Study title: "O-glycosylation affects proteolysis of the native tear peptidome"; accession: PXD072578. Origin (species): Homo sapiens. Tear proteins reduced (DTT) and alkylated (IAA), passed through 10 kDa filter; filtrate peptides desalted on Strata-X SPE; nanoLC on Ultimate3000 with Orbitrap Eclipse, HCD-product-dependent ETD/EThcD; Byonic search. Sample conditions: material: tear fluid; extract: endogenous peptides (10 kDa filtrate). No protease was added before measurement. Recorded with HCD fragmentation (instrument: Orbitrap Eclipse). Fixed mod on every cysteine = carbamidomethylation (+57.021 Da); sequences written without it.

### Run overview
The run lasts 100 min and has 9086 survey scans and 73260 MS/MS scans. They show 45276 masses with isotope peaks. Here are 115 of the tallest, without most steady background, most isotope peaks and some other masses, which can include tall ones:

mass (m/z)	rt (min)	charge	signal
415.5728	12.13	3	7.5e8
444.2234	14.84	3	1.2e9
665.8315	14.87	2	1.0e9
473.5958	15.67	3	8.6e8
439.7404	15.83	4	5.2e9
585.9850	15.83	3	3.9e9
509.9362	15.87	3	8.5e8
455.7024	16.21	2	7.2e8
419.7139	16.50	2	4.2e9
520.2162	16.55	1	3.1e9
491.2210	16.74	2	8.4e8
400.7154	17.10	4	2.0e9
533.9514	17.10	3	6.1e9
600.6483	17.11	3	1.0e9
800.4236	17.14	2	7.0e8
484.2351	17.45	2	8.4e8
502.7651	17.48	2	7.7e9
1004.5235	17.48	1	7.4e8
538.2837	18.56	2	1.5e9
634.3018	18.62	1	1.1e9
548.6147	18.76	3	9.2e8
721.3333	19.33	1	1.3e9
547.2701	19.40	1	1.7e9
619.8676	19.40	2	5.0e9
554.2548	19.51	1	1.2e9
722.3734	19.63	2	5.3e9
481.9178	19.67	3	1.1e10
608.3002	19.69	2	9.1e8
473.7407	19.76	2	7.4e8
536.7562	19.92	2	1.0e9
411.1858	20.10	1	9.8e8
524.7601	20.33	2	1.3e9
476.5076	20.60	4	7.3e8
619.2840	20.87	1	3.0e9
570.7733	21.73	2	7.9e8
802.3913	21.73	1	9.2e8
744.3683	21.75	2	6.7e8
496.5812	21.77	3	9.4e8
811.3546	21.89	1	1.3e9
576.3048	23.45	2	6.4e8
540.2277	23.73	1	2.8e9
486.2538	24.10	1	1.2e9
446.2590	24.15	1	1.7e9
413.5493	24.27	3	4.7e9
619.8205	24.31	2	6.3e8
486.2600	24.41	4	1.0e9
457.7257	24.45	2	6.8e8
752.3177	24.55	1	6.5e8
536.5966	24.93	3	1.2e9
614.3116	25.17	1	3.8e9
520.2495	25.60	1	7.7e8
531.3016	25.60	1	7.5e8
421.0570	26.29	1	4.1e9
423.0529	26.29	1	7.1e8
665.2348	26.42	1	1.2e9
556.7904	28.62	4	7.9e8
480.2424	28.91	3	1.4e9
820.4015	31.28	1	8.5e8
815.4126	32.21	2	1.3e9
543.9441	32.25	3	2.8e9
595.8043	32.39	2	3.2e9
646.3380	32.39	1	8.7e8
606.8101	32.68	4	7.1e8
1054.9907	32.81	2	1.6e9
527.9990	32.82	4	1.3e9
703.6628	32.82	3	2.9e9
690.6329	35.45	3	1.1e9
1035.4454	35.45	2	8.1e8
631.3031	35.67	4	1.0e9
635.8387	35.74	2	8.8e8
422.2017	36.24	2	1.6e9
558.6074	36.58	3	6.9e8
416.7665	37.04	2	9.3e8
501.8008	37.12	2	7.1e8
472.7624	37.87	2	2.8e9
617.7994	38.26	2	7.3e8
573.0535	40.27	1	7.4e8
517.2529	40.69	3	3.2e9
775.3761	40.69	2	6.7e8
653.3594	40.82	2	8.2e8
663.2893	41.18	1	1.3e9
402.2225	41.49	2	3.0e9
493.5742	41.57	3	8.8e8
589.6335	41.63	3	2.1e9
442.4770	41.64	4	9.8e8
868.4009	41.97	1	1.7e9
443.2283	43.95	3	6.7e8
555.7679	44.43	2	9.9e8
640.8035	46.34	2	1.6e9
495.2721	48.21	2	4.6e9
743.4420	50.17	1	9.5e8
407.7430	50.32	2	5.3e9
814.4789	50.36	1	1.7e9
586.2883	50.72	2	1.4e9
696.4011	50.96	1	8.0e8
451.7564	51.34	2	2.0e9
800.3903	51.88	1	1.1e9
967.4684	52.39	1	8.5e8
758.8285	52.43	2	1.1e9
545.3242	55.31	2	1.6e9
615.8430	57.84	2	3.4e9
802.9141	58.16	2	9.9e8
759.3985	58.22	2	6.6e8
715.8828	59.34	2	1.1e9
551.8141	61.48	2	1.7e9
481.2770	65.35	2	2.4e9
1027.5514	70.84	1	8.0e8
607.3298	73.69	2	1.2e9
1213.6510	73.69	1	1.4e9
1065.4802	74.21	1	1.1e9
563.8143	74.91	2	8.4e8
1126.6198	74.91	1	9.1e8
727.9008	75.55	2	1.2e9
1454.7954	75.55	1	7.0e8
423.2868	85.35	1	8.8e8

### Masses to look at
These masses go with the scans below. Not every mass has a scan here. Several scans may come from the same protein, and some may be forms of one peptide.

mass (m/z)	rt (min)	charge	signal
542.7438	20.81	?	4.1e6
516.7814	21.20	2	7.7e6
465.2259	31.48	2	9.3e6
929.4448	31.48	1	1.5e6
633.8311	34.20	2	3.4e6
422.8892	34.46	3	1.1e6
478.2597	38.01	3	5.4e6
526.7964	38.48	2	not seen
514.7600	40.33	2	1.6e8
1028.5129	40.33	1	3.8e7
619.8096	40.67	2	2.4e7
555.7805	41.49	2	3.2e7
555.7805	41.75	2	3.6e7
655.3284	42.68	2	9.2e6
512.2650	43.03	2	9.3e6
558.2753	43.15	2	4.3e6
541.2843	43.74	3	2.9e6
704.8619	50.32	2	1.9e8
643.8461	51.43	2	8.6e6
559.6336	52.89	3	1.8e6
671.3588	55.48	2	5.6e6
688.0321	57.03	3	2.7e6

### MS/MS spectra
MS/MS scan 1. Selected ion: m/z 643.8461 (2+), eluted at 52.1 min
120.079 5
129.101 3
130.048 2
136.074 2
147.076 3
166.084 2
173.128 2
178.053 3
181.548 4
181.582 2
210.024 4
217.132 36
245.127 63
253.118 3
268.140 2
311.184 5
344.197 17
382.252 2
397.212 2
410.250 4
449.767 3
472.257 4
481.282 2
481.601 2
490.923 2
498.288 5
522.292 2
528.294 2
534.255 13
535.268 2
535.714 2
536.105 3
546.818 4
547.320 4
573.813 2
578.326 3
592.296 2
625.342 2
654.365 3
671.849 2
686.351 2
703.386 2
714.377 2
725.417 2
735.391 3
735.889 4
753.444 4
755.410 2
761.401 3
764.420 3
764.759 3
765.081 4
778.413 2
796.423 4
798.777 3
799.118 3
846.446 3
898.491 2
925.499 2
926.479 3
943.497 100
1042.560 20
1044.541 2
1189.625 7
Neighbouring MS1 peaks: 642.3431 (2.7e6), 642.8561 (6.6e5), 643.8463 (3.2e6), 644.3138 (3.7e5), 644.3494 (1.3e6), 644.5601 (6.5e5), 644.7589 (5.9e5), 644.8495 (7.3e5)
Assignments: Imm-F (120.079), y1+ (166.084), a2+ (217.132), b2+ (245.127), y2+ (253.118), internal PGR (311.184), b3+ (344.197), internal VPGR (410.250), y9++ (472.257), y5+ (534.255), b6+ (654.365), b7+ (753.444), y8+ (846.446), y9-H2O+ (925.499), y9-NH3+ (926.479), y9+ (943.497), y10+ (1042.560), y11+ (1189.625)
Sequence: PFVPGRVPPSSF
Estimated confidence: 99%
Competing matches: none
Source protein: Opiorphin prepropeptide (OPRPN, Q99935)

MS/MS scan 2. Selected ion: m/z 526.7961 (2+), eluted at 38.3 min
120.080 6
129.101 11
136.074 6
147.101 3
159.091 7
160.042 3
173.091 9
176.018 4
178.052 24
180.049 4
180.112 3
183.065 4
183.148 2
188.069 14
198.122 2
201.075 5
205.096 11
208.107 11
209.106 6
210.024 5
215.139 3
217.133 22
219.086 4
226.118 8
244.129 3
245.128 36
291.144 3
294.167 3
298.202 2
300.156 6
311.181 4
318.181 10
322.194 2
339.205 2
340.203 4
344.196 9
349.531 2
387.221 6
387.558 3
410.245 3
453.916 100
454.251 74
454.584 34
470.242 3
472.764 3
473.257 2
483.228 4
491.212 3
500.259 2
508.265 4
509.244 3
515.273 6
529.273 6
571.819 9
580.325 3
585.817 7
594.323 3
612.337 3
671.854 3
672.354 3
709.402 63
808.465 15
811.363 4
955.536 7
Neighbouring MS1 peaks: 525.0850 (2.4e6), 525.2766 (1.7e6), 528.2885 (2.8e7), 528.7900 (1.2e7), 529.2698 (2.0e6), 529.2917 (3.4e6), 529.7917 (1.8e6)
Against scan 1, this peptide measures about 234.10 Da lighter. Recurring here: scan 1's b2+ and b3+. Shifted by that mass: that scan's y5+ to 300.156 (y3+ here), y8+ to 612.337 (y6+ here), y9+ to 709.402 (y7+ here), y10+ to 808.465 (y8+ here), y11+ to 955.536 (y9+ here).
Assignments: Imm-F (120.080), a2+ (217.133), b2+ (245.128), y3+ (300.156), internal PGR (311.181), b3+ (344.196), y6+ (612.337), y7+ (709.402), y8+ (808.465), y9+ (955.536)
Sequence: PFVPGRVPPS
Estimated confidence: 98%
Competing matches: none
Source protein: Opiorphin prepropeptide (OPRPN, Q99935)

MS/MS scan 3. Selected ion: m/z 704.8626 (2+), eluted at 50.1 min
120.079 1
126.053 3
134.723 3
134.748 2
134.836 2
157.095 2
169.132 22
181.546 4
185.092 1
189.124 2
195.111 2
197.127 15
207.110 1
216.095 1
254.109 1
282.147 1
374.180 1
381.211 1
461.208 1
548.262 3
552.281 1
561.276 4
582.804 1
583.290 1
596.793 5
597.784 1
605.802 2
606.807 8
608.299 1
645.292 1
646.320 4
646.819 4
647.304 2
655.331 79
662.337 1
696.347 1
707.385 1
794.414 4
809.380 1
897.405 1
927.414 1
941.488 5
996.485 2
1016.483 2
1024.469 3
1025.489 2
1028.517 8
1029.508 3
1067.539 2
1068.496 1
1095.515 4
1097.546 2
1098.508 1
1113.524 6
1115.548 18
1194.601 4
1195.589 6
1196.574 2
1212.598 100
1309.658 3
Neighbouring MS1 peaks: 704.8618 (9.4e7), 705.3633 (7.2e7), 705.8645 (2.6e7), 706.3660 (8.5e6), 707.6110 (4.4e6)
Assignments: Imm-F (120.079), a2+ (169.132), internal PS (185.092), y2+ (189.124), internal PP (195.111), b2+ (197.127), internal PPS (282.147), b4+ (381.211), y11++ (606.807), b12++ (646.320), y12-NH3++ (646.819), y12++ (655.331), precursor-NH3++ (696.347), y6+ (707.385), y7+ (794.414), y8+ (941.488), y9+ (1028.517), y10-H2O+ (1097.546), y10-NH3+ (1098.508), y10+ (1115.548), y11-H2O+ (1194.601), y11-NH3+ (1195.589), y11+ (1212.598), y12+ (1309.658)
Sequence: VPPSSFSRFSQAV
Estimated confidence: 99%
Competing matches: none
Source protein: Opiorphin prepropeptide (OPRPN, Q99935)

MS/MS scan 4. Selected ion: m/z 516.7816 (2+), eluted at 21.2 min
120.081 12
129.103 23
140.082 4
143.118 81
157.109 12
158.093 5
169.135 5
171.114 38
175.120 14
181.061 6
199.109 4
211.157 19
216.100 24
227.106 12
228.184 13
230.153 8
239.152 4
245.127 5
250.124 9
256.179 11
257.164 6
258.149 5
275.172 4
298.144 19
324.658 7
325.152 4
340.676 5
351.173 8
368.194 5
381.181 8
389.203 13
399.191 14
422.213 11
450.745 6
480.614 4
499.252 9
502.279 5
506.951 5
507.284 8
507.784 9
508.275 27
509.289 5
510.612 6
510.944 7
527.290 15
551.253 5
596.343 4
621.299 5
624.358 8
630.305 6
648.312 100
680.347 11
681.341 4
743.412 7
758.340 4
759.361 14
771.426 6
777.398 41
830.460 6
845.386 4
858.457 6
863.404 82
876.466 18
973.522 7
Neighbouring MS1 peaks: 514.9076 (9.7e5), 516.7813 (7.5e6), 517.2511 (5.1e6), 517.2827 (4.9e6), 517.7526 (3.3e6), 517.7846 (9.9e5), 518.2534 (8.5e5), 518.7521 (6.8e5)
Assignments: Imm-F (120.081), y1-H2O+ (157.109), y1-NH3+ (158.093), y1+ (175.120), a2+ (228.184), b2-NH3+ (239.152), y2-NH3+ (245.127), b2+ (256.179), y6++ (340.676), y7++ (389.203), precursor-H2O++ (507.784), precursor-NH3++ (508.275), b6+ (624.358), y6+ (680.347), b7+ (771.426), y7+ (777.398), a8+ (830.460), b8+ (858.457), y8+ (876.466)
Sequence: RVPPSSFSR
Estimated confidence: 99%
Competing matches: none
Source protein: Opiorphin prepropeptide (OPRPN, Q99935)

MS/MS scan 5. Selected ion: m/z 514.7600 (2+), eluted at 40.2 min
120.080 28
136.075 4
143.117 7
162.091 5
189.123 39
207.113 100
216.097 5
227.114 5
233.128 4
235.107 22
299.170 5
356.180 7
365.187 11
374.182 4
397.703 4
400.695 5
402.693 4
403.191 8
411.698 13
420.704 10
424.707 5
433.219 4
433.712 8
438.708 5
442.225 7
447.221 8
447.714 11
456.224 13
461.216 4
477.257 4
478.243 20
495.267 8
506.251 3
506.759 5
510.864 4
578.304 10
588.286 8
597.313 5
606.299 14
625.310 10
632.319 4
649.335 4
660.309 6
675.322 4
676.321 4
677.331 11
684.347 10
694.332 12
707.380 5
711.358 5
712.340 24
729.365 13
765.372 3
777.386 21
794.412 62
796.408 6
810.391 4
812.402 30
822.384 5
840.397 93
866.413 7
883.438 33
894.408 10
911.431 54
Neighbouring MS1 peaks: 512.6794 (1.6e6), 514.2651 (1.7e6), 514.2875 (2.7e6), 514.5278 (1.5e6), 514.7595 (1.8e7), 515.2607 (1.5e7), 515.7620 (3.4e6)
Compared with scan 3, the neutral mass is about 380.21 Da lighter. Recurring here: that scan's y2+, y6+ and y7+. Shifted by that mass, divided by the ion's charge: scan 3's b12++ to 456.224 (b8++ here).
Assignments: Imm-F (120.080), y2+ (189.123), a2+ (207.113), internal SQ (216.097), b2+ (235.107), y3-H2O+ (299.170), b7-H2O++ (411.698), b7++ (420.704), b8-H2O++ (447.221), b8-NH3++ (447.714), b8++ (456.224), b4-NH3+ (461.216), b4+ (478.243), precursor-NH3++ (506.251), a5+ (597.313), b5+ (625.310), a6+ (684.347), b6-H2O+ (694.332), y6+ (707.380), b6+ (712.340), y7-NH3+ (777.386), y7+ (794.412), a7+ (812.402), b7-H2O+ (822.384), b7+ (840.397), a8+ (883.438), b8-NH3+ (894.408), b8+ (911.431)
Sequence: SFSRFSQAV
Estimated confidence: 99%
Competing matches: none
Source protein: Opiorphin prepropeptide (OPRPN, Q99935)

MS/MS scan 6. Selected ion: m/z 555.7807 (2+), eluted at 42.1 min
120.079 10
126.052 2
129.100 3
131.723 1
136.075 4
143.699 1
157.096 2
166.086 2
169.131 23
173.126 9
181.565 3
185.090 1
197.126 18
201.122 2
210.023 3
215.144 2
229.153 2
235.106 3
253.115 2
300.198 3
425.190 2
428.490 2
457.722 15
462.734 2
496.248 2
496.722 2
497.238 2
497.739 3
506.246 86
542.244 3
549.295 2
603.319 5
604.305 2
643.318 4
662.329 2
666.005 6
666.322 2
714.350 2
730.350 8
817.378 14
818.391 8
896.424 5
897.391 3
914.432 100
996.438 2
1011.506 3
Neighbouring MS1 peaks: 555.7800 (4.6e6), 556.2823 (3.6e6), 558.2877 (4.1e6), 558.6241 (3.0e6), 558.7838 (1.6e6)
Compared with scan 3, the neutral mass is about 298.16 Da lighter. The peaks in common include that scan's b2+. Shifted by that mass: scan 3's y7+ to 496.248 (y4+ here), y8+ to 643.318 (y5+ here), y9+ to 730.350 (y6+ here), y10+ to 817.378 (y7+ here), y11+ to 914.432 (y8+ here).
Assignments: Imm-F (120.079), internal PS-CO (157.096), a2+ (169.131), internal PS (185.090), b2+ (197.126), y2-H2O+ (235.106), y2+ (253.115), y8++ (457.722), y4+ (496.248), y9-H2O++ (497.238), y9-NH3++ (497.739), y9++ (506.246), y5+ (643.318), y6+ (730.350), y7+ (817.378), y8-H2O+ (896.424), y8-NH3+ (897.391), y8+ (914.432)
Sequence: VPPSSFSRFS
Estimated confidence: 99%
Competing matches: none
Source protein: Opiorphin prepropeptide (OPRPN, Q99935)

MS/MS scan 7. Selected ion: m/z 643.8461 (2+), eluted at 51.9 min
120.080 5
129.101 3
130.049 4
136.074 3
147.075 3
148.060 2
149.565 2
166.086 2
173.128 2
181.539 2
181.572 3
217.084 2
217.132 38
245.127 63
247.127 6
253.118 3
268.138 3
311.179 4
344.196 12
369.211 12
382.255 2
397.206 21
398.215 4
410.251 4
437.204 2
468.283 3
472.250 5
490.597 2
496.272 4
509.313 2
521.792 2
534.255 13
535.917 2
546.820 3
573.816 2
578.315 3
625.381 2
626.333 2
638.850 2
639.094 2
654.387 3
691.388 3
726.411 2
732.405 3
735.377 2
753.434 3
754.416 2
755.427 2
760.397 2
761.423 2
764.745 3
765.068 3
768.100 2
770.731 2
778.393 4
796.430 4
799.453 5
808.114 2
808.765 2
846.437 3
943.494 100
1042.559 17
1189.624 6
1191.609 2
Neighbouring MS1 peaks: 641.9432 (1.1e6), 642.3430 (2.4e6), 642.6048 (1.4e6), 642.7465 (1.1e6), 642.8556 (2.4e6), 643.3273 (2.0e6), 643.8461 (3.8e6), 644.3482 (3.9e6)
Same precursor as scan 1 and at about the same time. Recurring here: scan 1's y1+, y2+, y5+, y8+, y9+, y9++, y10+ and y11+.
Assignments: Imm-F (120.080), y1+ (166.086), a2+ (217.132), b2+ (245.127), y2+ (253.118), internal PGR (311.179), b3+ (344.196), internal VPGR (410.251), y4+ (437.204), y9++ (472.250), y10++ (521.792), y5+ (534.255), b7+ (753.434), y8+ (846.437), y9+ (943.494), y10+ (1042.559), y11+ (1189.624)
Sequence: PFVPGRVPPSSF
Estimated confidence: 99%
Competing matches: none
Source protein: Opiorphin prepropeptide (OPRPN, Q99935)

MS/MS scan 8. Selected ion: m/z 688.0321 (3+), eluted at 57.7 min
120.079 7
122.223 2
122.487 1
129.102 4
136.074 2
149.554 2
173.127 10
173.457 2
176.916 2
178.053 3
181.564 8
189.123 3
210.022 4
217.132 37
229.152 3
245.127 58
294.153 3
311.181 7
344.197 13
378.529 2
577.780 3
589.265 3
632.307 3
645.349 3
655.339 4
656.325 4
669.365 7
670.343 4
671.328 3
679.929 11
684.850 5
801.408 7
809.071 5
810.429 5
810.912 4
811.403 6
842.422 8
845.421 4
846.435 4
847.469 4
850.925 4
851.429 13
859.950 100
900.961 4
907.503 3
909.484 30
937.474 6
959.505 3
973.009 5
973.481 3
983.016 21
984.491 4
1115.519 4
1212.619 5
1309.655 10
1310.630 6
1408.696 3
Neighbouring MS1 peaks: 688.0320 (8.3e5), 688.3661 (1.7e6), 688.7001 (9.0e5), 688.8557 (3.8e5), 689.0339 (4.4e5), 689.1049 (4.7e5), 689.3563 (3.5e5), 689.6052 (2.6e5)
Against scan 3, the neutral mass is about 653.36 Da heavier. Shared peaks include scan 3's y2+, y11+, y12+ and y12++. Moved by the same mass, divided by the ion's charge: scan 3's b12++ to 973.009 (b18++ here).
Assignments: Imm-F (120.079), y2+ (189.123), a2+ (217.132), b2+ (245.127), internal PGR (311.181), b3+ (344.197), y12++ (655.339), b13-H2O++ (669.365), y16-NH3++ (851.429), y16++ (859.950), y17-NH3++ (900.961), y17++ (909.484), b17++ (937.474), b18++ (973.009), y18++ (983.016), y11+ (1212.619), y12+ (1309.655), y13+ (1408.696)
Sequence: PFVPGRVPPSSFSRFSQAV
Estimated confidence: 90%
Competing matches: none
Source protein: Opiorphin prepropeptide (OPRPN, Q99935)

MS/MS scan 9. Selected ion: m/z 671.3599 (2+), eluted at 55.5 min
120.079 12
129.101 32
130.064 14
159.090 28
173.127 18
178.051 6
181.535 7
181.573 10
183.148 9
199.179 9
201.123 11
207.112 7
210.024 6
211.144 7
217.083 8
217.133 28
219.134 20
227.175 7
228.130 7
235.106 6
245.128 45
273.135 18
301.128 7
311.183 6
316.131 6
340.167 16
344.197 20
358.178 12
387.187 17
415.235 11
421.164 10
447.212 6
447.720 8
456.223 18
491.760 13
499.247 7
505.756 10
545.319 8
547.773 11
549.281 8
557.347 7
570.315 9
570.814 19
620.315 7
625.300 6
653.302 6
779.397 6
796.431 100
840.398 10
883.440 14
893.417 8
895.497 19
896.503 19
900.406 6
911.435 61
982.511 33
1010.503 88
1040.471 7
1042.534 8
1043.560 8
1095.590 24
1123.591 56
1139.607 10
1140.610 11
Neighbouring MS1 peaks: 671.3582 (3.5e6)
Compared with scan 5, the neutral mass is about 313.20 Da heavier. Recurring here: scan 5's b2+, b7+, b8+ and b8++.
Assignments: Imm-F (120.079), y2-H2O+ (201.123), a2+ (207.112), y2+ (219.134), b2+ (235.106), b8-H2O++ (447.212), b8++ (456.223), b9++ (505.756), b7+ (840.398), a8+ (883.440), b8-H2O+ (893.417), b8+ (911.435), a9+ (982.511), b9+ (1010.503), a10+ (1095.590), b10+ (1123.591)
Sequence: SFSRFSQAVILS
Estimated confidence: 99%
Competing matches: none
Source protein: Opiorphin prepropeptide (OPRPN, Q99935)

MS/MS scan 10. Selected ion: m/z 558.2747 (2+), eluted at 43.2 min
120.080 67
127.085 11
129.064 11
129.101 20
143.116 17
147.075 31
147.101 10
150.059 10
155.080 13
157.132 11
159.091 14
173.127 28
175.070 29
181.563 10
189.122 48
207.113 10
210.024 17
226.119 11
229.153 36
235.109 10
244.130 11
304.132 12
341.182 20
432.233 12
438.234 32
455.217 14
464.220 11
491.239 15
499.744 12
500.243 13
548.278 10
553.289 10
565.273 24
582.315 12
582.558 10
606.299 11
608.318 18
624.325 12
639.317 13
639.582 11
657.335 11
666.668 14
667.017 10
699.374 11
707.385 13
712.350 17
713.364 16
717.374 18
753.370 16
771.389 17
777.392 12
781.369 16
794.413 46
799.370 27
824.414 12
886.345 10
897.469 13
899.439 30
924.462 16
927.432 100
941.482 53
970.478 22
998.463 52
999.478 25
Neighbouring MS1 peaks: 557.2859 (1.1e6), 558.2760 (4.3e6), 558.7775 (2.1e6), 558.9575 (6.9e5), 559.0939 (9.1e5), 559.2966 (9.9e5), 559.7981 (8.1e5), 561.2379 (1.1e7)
Relative to scan 5, this peptide measures about 87.03 Da heavier. The peaks in common include that scan's y2+, y6+ and y7+. Moved by the same mass, divided by the ion's charge: that scan's b4+ to 565.273 (b5+ here), b5+ to 712.350 (b6+ here), b6+ to 799.370 (b7+ here), b7+ to 927.432 (b8+ here), b7++ to 464.220 (b8++ here).
Assignments: Imm-F (120.080), a2+ (147.075), b2+ (175.070), y2+ (189.122), internal SF-CO (207.113), internal SF (235.109), b3-H2O+ (304.132), b8-H2O++ (455.217), b8++ (464.220), b9++ (499.744), b9++ isotope (500.243), b5+ (565.273), y6+ (707.385), b6+ (712.350), y7-NH3+ (777.392), b7-H2O+ (781.369), y7+ (794.413), b7+ (799.370), a8+ (899.439), y8-NH3+ (924.462), b8+ (927.432), y8+ (941.482), a9+ (970.478), b9+ (998.463)
Sequence: SSFSRFSQAV
Estimated confidence: 99%
Competing matches: none
Source protein: Opiorphin prepropeptide (OPRPN, Q99935)

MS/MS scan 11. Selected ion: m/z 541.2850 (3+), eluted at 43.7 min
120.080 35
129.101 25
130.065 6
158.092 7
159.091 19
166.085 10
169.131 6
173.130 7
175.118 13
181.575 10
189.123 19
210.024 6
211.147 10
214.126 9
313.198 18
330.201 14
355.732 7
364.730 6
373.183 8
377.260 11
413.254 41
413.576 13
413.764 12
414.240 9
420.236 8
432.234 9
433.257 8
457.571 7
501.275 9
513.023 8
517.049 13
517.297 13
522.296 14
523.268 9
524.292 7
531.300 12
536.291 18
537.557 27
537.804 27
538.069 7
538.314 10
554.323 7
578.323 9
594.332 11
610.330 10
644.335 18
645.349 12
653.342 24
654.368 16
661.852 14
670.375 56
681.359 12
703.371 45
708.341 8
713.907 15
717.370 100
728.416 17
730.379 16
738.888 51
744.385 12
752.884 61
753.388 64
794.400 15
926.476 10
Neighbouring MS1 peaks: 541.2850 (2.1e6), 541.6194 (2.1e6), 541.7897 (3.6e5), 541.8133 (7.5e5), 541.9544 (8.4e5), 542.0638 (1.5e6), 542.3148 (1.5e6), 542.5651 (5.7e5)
Compared with scan 3, the neutral mass is about 213.12 Da heavier. The peaks in common include scan 3's y2+ and y7+. Moved by the same mass, divided by the ion's charge: scan 3's b4+ to 594.332 (b6+ here), b12++ to 752.884 (b14++ here).
Assignments: Imm-F (120.080), y2+ (189.123), b2+ (214.126), b3+ (313.198), b10++ (536.291), b6+ (594.332), b12-H2O++ (644.335), b12++ (653.342), b7+ (681.359), b13++ (717.370), b14-NH3++ (744.385), b14++ (752.884), b14++ isotope (753.388), y7+ (794.400)
Sequence: GRVPPSSFSRFSQAV
Estimated confidence: 99%
Competing matches: none
Source protein: Opiorphin prepropeptide (OPRPN, Q99935)

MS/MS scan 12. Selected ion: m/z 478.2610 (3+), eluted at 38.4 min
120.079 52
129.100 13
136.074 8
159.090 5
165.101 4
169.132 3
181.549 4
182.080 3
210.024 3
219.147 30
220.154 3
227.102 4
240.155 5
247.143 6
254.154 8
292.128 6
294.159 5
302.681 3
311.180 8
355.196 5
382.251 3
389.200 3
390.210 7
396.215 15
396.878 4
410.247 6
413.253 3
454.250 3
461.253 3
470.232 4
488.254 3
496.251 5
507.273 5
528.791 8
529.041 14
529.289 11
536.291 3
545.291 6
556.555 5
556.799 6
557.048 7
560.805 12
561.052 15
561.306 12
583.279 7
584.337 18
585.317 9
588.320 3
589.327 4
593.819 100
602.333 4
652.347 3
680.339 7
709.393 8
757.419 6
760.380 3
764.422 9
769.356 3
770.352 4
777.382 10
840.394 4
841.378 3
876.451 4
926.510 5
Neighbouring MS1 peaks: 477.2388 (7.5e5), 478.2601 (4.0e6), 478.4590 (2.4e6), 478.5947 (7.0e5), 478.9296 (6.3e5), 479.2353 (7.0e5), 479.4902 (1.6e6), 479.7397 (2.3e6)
Against scan 4, the neutral mass is about 400.21 Da heavier. Shared peaks include scan 4's y6+, y7+, y7++ and y8+.
Assignments: Imm-F (120.079), a2+ (219.147), b2+ (247.143), internal PGR (311.180), y7++ (389.200), y11+++ (396.215), internal VPGR (410.247), y4+ (496.251), y10-H2O++ (536.291), y10++ (545.291), y5+ (583.279), y11++ (593.819), y6+ (680.339), y7+ (777.382), y8+ (876.451)
Sequence: FVPGRVPPSSFSR
Estimated confidence: 99%
Competing matches: none
Source protein: Opiorphin prepropeptide (OPRPN, Q99935)

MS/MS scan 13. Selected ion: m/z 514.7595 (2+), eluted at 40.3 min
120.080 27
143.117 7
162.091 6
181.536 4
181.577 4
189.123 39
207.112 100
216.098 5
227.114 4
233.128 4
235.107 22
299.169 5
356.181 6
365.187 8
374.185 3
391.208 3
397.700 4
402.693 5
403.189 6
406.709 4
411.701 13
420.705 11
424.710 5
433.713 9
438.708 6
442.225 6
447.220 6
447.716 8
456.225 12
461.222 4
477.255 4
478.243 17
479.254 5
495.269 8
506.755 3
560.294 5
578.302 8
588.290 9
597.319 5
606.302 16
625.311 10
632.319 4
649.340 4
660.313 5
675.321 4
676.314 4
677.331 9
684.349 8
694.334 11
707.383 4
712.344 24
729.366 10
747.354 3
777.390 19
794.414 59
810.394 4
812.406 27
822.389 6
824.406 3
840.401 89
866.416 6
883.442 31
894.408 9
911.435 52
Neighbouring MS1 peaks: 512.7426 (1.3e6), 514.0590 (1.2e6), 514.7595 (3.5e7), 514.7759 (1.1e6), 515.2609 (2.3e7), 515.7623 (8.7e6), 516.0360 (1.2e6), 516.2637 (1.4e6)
Same precursor as scan 5 and at about the same time. The peaks in common include that scan's b6+, b7+, b7++, b8+, b8++, y2+, y6+ and y7+.
Assignments: Imm-F (120.080), y2+ (189.123), a2+ (207.112), internal SQ (216.098), b2+ (235.107), internal FSR (391.208), b7-H2O++ (411.701), b7++ (420.705), b8-H2O++ (447.220), b8-NH3++ (447.716), b8++ (456.225), b4-NH3+ (461.222), b4+ (478.243), a5+ (597.319), b5+ (625.311), a6+ (684.349), b6-H2O+ (694.334), y6+ (707.383), b6+ (712.344), y7-NH3+ (777.390), y7+ (794.414), a7+ (812.406), b7-H2O+ (822.389), b7+ (840.401), a8+ (883.442), b8-NH3+ (894.408), b8+ (911.435)
Sequence: SFSRFSQAV
Estimated confidence: 99%
Competing matches: none
Source protein: Opiorphin prepropeptide (OPRPN, Q99935)

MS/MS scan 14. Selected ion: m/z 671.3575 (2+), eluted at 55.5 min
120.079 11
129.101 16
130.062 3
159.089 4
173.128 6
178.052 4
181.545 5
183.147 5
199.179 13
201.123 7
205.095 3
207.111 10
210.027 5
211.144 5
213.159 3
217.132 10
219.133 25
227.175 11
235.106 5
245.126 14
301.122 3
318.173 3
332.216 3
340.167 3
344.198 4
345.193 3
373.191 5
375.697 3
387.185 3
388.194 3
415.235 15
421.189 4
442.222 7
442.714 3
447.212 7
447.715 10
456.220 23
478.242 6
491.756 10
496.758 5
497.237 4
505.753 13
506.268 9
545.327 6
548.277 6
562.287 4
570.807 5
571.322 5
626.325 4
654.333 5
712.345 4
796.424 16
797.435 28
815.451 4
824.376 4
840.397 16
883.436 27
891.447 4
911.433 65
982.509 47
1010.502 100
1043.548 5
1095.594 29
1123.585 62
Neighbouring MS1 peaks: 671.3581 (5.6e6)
Same precursor as scan 9 and at about the same time. Shared peaks include that scan's b2+, b7+, b8+, b8++, b9+, b9++, b10+ and y2+.
Assignments: Imm-F (120.079), internal IL-CO (199.179), y2-H2O+ (201.123), a2+ (207.111), internal VI (213.159), y2+ (219.133), internal IL (227.175), b2+ (235.106), y3+ (332.216), b8-H2O++ (447.212), b8++ (456.220), b4+ (478.242), b9-NH3++ (497.237), b9++ (505.753), b7+ (840.397), a8+ (883.436), b8+ (911.433), a9+ (982.509), b9+ (1010.502), a10+ (1095.594), b10+ (1123.585)
Sequence: SFSRFSQAVILS
Estimated confidence: 99%
Competing matches: none
Source protein: Opiorphin prepropeptide (OPRPN, Q99935)

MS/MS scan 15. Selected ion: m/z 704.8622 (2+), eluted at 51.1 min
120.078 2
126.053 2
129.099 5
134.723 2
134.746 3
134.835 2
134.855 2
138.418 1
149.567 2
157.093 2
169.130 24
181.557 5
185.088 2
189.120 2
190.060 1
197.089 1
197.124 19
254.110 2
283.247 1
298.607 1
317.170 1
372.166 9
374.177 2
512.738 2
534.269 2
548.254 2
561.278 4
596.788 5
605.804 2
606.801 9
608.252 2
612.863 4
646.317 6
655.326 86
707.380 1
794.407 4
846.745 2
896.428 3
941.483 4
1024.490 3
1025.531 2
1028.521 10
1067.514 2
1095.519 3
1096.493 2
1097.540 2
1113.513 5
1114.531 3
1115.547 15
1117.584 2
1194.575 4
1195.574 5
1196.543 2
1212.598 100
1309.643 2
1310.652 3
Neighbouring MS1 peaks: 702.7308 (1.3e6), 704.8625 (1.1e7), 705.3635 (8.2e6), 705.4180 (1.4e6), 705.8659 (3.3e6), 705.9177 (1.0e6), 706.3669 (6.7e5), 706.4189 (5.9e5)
The same precursor as scan 3. Recurring here: scan 3's y7+, y8+, y9+, y10+, y11+, y11++, y12+ and y12++.
Assignments: Imm-F (120.078), a2+ (169.130), y2+ (189.120), b2+ (197.124), y11++ (606.801), b12++ (646.317), y12++ (655.326), y6+ (707.380), y7+ (794.407), y8+ (941.483), y9+ (1028.521), y10-H2O+ (1097.540), y10+ (1115.547), y11-H2O+ (1194.575), y11-NH3+ (1195.574), y11+ (1212.598), y12+ (1309.643)
Sequence: VPPSSFSRFSQAV
Estimated confidence: 99%
Competing matches: none
Source protein: Opiorphin prepropeptide (OPRPN, Q99935)

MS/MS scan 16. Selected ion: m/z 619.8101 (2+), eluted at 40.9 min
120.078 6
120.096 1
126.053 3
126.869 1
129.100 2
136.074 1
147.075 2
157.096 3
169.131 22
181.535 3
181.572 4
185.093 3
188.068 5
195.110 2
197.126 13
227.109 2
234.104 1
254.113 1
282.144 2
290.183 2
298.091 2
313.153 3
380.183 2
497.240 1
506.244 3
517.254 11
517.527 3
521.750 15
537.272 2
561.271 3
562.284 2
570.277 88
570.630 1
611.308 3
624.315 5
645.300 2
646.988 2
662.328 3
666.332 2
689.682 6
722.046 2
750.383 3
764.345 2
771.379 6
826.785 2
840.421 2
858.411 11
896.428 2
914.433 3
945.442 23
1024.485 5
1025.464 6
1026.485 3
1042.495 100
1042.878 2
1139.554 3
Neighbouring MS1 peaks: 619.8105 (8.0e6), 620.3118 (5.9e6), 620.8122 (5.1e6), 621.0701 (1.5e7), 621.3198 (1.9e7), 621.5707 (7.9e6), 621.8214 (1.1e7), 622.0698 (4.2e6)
Relative to scan 6, the neutral mass is about 128.06 Da heavier. The peaks in common include scan 6's b2+. Shifted by that mass: that scan's y4+ to 624.315 (y5+ here), y5+ to 771.379 (y6+ here), y6+ to 858.411 (y7+ here), y7+ to 945.442 (y8+ here), y8+ to 1042.495 (y9+ here).
Assignments: Imm-F (120.078), y1+ (147.075), internal PS-CO (157.096), a2+ (169.131), internal PS (185.093), b2+ (197.126), internal PPS (282.144), y9++ (521.750), y4+ (537.272), y10-H2O++ (561.271), y10++ (570.277), y5+ (624.315), internal PSSFSR (662.328), y6+ (771.379), y7+ (858.411), y8+ (945.442), y9-H2O+ (1024.485), y9-NH3+ (1025.464), y9+ (1042.495), y10+ (1139.554)
Sequence: VPPSSFSRFSQ
Estimated confidence: 99%
Competing matches: none
Source protein: Opiorphin prepropeptide (OPRPN, Q99935)

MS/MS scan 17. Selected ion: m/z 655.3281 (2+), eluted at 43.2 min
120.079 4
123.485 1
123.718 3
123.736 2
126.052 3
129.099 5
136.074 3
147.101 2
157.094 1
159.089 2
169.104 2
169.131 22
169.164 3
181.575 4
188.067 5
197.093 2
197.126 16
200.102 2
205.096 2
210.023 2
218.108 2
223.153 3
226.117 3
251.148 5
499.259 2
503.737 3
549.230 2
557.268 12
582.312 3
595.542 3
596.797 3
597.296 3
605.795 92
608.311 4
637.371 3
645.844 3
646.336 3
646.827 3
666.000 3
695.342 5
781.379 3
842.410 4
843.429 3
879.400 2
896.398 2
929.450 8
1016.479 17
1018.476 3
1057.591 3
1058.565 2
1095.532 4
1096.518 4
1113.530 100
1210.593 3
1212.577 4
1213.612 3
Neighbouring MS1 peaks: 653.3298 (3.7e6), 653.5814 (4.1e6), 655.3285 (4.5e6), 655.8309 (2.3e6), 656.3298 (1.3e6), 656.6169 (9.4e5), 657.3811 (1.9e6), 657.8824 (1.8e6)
Against scan 16, this peptide measures about 71.04 Da heavier. Recurring here: that scan's b2+. Moved by the same mass: scan 16's y4+ to 608.311 (y5+ here), y5+ to 695.342 (y6+ here), y6+ to 842.410 (y7+ here), y7+ to 929.450 (y8+ here), y8+ to 1016.479 (y9+ here).
Assignments: Imm-F (120.079), a2+ (169.131), b2+ (197.126), y2-H2O+ (200.102), y10++ (557.268), y11-H2O++ (596.797), b6-H2O+ (597.296), y11++ (605.795), y5+ (608.311), precursor-H2O++ (646.336), precursor-NH3++ (646.827), y6+ (695.342), y7+ (842.410), y8+ (929.450), y9+ (1016.479), y10-H2O+ (1095.532), y10-NH3+ (1096.518), y10+ (1113.530), y11+ (1210.593)
Sequence: VPPSSFSRFSQA
Estimated confidence: 99%
Competing matches: none
Source protein: Opiorphin prepropeptide (OPRPN, Q99935)

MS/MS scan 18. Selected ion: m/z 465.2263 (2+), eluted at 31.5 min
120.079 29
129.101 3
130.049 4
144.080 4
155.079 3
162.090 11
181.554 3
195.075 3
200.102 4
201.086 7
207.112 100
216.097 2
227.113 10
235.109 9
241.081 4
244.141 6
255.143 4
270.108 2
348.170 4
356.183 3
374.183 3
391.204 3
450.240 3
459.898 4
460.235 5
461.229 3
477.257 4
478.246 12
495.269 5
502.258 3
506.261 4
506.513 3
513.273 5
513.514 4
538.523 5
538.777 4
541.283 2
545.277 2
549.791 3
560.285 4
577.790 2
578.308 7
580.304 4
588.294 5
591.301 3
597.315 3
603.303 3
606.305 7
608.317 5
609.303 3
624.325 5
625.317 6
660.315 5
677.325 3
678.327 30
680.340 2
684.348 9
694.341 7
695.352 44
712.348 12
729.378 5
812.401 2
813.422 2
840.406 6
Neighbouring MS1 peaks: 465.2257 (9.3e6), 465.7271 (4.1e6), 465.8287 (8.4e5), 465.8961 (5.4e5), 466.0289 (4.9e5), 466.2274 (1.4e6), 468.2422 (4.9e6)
Against scan 13, this peptide measures about 99.07 Da lighter. Recurring here: scan 13's b2+, b4+, b5+, b6+ and b7+. Shifted by that mass: scan 13's y6+ to 608.317 (y5+ here), y7+ to 695.352 (y6+ here).
Assignments: Imm-F (120.079), y2-NH3+ (201.086), a2+ (207.112), b2+ (235.109), internal SR (244.141), b6-NH3++ (348.170), b4-H2O+ (460.235), b4+ (478.246), y5-NH3+ (591.301), a5+ (597.315), y5+ (608.317), b5+ (625.317), y6-NH3+ (678.327), a6+ (684.348), b6-H2O+ (694.341), y6+ (695.352), b6+ (712.348), b7+ (840.406)
Sequence: SFSRFSQA
Estimated confidence: 99%
Competing matches: none
Source protein: Opiorphin prepropeptide (OPRPN, Q99935)

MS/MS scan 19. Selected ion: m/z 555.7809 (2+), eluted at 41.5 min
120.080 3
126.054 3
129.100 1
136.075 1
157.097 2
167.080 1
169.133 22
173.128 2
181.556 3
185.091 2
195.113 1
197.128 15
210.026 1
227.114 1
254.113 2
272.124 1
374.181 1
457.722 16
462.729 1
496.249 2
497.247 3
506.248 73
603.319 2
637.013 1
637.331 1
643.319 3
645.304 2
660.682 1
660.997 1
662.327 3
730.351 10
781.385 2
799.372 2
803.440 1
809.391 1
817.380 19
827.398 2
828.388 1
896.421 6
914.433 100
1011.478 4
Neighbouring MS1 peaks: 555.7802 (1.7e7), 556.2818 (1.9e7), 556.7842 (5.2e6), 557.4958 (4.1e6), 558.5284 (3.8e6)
The same precursor as scan 6. Recurring here: scan 6's b2+, y4+, y5+, y6+, y7+, y8+, y8++ and y9++.
Assignments: Imm-F (120.080), internal PS-CO (157.097), internal PS-H2O (167.080), a2+ (169.133), internal PS (185.091), internal PP (195.113), b2+ (197.128), internal PSS-H2O (254.113), internal PSS (272.124), y8++ (457.722), y4+ (496.249), y9-H2O++ (497.247), y9++ (506.248), y5+ (643.319), internal PSSFSR (662.327), y6+ (730.351), y7-H2O+ (799.372), y7+ (817.380), y8-H2O+ (896.421), y8+ (914.433), y9+ (1011.478)
Sequence: VPPSSFSRFS
Estimated confidence: 99%
Competing matches: none
Source protein: Opiorphin prepropeptide (OPRPN, Q99935)

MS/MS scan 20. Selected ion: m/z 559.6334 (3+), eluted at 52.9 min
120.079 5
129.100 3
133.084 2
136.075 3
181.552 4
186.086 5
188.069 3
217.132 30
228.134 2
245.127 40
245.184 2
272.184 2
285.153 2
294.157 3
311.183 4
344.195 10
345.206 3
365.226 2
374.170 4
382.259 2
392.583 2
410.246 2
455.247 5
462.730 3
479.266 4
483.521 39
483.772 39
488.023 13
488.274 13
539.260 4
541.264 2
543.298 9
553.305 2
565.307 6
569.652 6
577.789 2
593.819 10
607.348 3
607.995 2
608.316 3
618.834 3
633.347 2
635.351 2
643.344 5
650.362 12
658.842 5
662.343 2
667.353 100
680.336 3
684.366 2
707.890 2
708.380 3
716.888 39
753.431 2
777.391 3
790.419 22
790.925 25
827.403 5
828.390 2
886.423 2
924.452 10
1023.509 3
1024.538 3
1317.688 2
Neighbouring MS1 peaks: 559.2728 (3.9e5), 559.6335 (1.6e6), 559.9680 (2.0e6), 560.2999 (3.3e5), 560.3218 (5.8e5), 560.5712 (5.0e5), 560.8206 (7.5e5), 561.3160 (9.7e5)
Against scan 12, this peptide measures about 244.12 Da heavier. Moved by the same mass, divided by the ion's charge: scan 12's y5+ to 827.403 (y7+ here), y6+ to 924.452 (y8+ here), y10++ to 667.353 (y12++ here).
Assignments: Imm-F (120.079), a2+ (217.132), b2+ (245.127), internal PGR (311.183), b3+ (344.195), internal VPGR (410.246), y8++ (462.730), y4-NH3+ (539.260), y11++ (618.834), y12-NH3++ (658.842), y12++ (667.353), y13-H2O++ (707.890), y13-NH3++ (708.380), y13++ (716.888), b7+ (753.431), y14++ (790.419), y14++ isotope (790.925), y7+ (827.403), y8+ (924.452), y9+ (1023.509)
Sequence: PFVPGRVPPSSFSRF
Estimated confidence: 99%
Competing matches: none
Source protein: Opiorphin prepropeptide (OPRPN, Q99935)

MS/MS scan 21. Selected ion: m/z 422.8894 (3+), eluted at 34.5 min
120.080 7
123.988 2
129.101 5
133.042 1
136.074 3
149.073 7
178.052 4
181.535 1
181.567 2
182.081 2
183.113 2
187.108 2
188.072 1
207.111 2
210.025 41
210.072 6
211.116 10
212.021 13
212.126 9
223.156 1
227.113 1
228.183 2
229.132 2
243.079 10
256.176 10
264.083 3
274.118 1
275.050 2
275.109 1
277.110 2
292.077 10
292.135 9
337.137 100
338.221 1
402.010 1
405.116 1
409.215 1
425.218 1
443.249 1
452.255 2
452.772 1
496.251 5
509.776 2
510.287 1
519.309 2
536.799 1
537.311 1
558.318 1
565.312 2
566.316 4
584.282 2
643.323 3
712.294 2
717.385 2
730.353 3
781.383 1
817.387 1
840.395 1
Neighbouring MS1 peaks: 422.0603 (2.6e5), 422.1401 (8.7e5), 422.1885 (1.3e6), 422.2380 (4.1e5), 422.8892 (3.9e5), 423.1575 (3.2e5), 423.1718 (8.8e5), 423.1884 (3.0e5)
Relative to scan 19, the neutral mass is about 156.10 Da heavier. Recurring here: scan 19's y4+, y5+, y6+ and y7+.
Assignments: b2-NH3++ (120.080), a2+ (228.183), b2+ (256.176), y3+ (409.215), y4+ (496.251), b5-H2O+ (519.309), b5+ (537.311), y5+ (643.323), y6+ (730.353), y7+ (817.387)
Sequence: RVPPSSFSRFS
Estimated confidence: 90%
Competing matches: none
Source protein: Opiorphin prepropeptide (OPRPN, Q99935)

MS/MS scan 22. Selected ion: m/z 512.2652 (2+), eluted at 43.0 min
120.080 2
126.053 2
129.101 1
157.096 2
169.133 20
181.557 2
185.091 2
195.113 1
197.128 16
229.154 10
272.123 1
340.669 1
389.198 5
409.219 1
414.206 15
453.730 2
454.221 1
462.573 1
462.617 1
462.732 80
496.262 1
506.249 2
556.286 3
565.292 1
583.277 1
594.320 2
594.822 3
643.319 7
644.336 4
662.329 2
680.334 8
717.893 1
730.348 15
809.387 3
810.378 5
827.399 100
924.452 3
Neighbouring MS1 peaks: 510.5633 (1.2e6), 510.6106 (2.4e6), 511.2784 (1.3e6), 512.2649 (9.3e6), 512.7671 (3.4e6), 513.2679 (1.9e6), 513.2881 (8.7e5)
Against scan 6, the neutral mass is about 87.03 Da lighter. Recurring here: scan 6's b2+. Shifted by that mass: that scan's y4+ to 409.219 (y3+ here), y5+ to 556.286 (y4+ here), y6+ to 643.319 (y5+ here), y7+ to 730.348 (y6+ here), y8+ to 827.399 (y7+ here).
Assignments: Imm-F (120.080), internal PS-CO (157.096), a2+ (169.133), internal PS (185.091), internal PP (195.113), b2+ (197.128), internal PSS (272.123), y3+ (409.219), y7++ (414.206), y8-H2O++ (453.730), y8-NH3++ (454.221), y8++ (462.732), y4+ (556.286), y5+ (643.319), y6+ (730.348), y7-H2O+ (809.387), y7-NH3+ (810.378), y7+ (827.399), y8+ (924.452)
Sequence: VPPSSFSRF
Estimated confidence: 99%
Competing matches: none
Source protein: Opiorphin prepropeptide (OPRPN, Q99935)

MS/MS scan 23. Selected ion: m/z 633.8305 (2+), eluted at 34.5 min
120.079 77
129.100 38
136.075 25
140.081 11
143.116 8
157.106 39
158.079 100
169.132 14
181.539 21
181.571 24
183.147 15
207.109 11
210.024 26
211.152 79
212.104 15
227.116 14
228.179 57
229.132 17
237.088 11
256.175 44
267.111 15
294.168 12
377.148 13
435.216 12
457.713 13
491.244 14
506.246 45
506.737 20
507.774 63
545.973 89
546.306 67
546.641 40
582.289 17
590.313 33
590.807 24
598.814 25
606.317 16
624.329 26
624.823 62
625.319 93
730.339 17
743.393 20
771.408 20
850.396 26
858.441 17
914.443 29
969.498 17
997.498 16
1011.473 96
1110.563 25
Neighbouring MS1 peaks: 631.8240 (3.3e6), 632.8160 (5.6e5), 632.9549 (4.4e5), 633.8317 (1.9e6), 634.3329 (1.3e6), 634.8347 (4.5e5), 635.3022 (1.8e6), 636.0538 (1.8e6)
Relative to scan 19, this peptide measures about 156.10 Da heavier. Recurring here: scan 19's y6+, y8+, y8++, y9+ and y9++.
Assignments: Imm-F (120.079), a2+ (228.179), b2+ (256.175), y8++ (457.713), y9++ (506.246), b9++ (507.774), precursor-H2O++ (624.823), precursor-NH3++ (625.319), y6+ (730.339), b7+ (771.408), b8+ (858.441), y8+ (914.443), b9-NH3+ (997.498), y9+ (1011.473), y10+ (1110.563)
Sequence: RVPPSSFSRFS
Estimated confidence: 99%
Competing matches: none
Source protein: Opiorphin prepropeptide (OPRPN, Q99935)

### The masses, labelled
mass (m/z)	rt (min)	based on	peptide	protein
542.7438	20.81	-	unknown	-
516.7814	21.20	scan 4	RVPPSSFSR	OPRPN
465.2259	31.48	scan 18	SFSRFSQA	OPRPN
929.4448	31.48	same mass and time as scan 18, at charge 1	SFSRFSQA	OPRPN
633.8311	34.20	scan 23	RVPPSSFSRFS	OPRPN
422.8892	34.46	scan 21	RVPPSSFSRFS	OPRPN
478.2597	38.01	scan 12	FVPGRVPPSSFSR	OPRPN
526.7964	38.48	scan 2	PFVPGRVPPS	OPRPN
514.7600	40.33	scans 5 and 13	SFSRFSQAV	OPRPN
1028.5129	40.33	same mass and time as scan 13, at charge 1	SFSRFSQAV	OPRPN
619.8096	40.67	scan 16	VPPSSFSRFSQ	OPRPN
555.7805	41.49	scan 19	VPPSSFSRFS	OPRPN
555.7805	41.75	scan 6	VPPSSFSRFS	OPRPN
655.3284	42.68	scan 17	VPPSSFSRFSQA	OPRPN
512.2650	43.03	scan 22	VPPSSFSRF	OPRPN
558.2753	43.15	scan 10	SSFSRFSQAV	OPRPN
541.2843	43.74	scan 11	GRVPPSSFSRFSQAV	OPRPN
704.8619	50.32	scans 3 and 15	VPPSSFSRFSQAV	OPRPN
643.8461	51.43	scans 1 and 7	PFVPGRVPPSSF	OPRPN
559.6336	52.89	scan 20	PFVPGRVPPSSFSRF	OPRPN
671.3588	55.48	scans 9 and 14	SFSRFSQAVILS	OPRPN
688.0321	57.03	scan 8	PFVPGRVPPSSFSRFSQAV	OPRPN

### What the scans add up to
- Scans 1, 2, 3, 4, 5, 6, 7, 8, 9, 10, 11, 12, 13, 14, 15, 16, 17, 18, 19, 20, 21, 22 and 23: 17 peptides of Opiorphin prepropeptide (OPRPN, Q99935). These scans cover residues 64-85 of its 248 residues.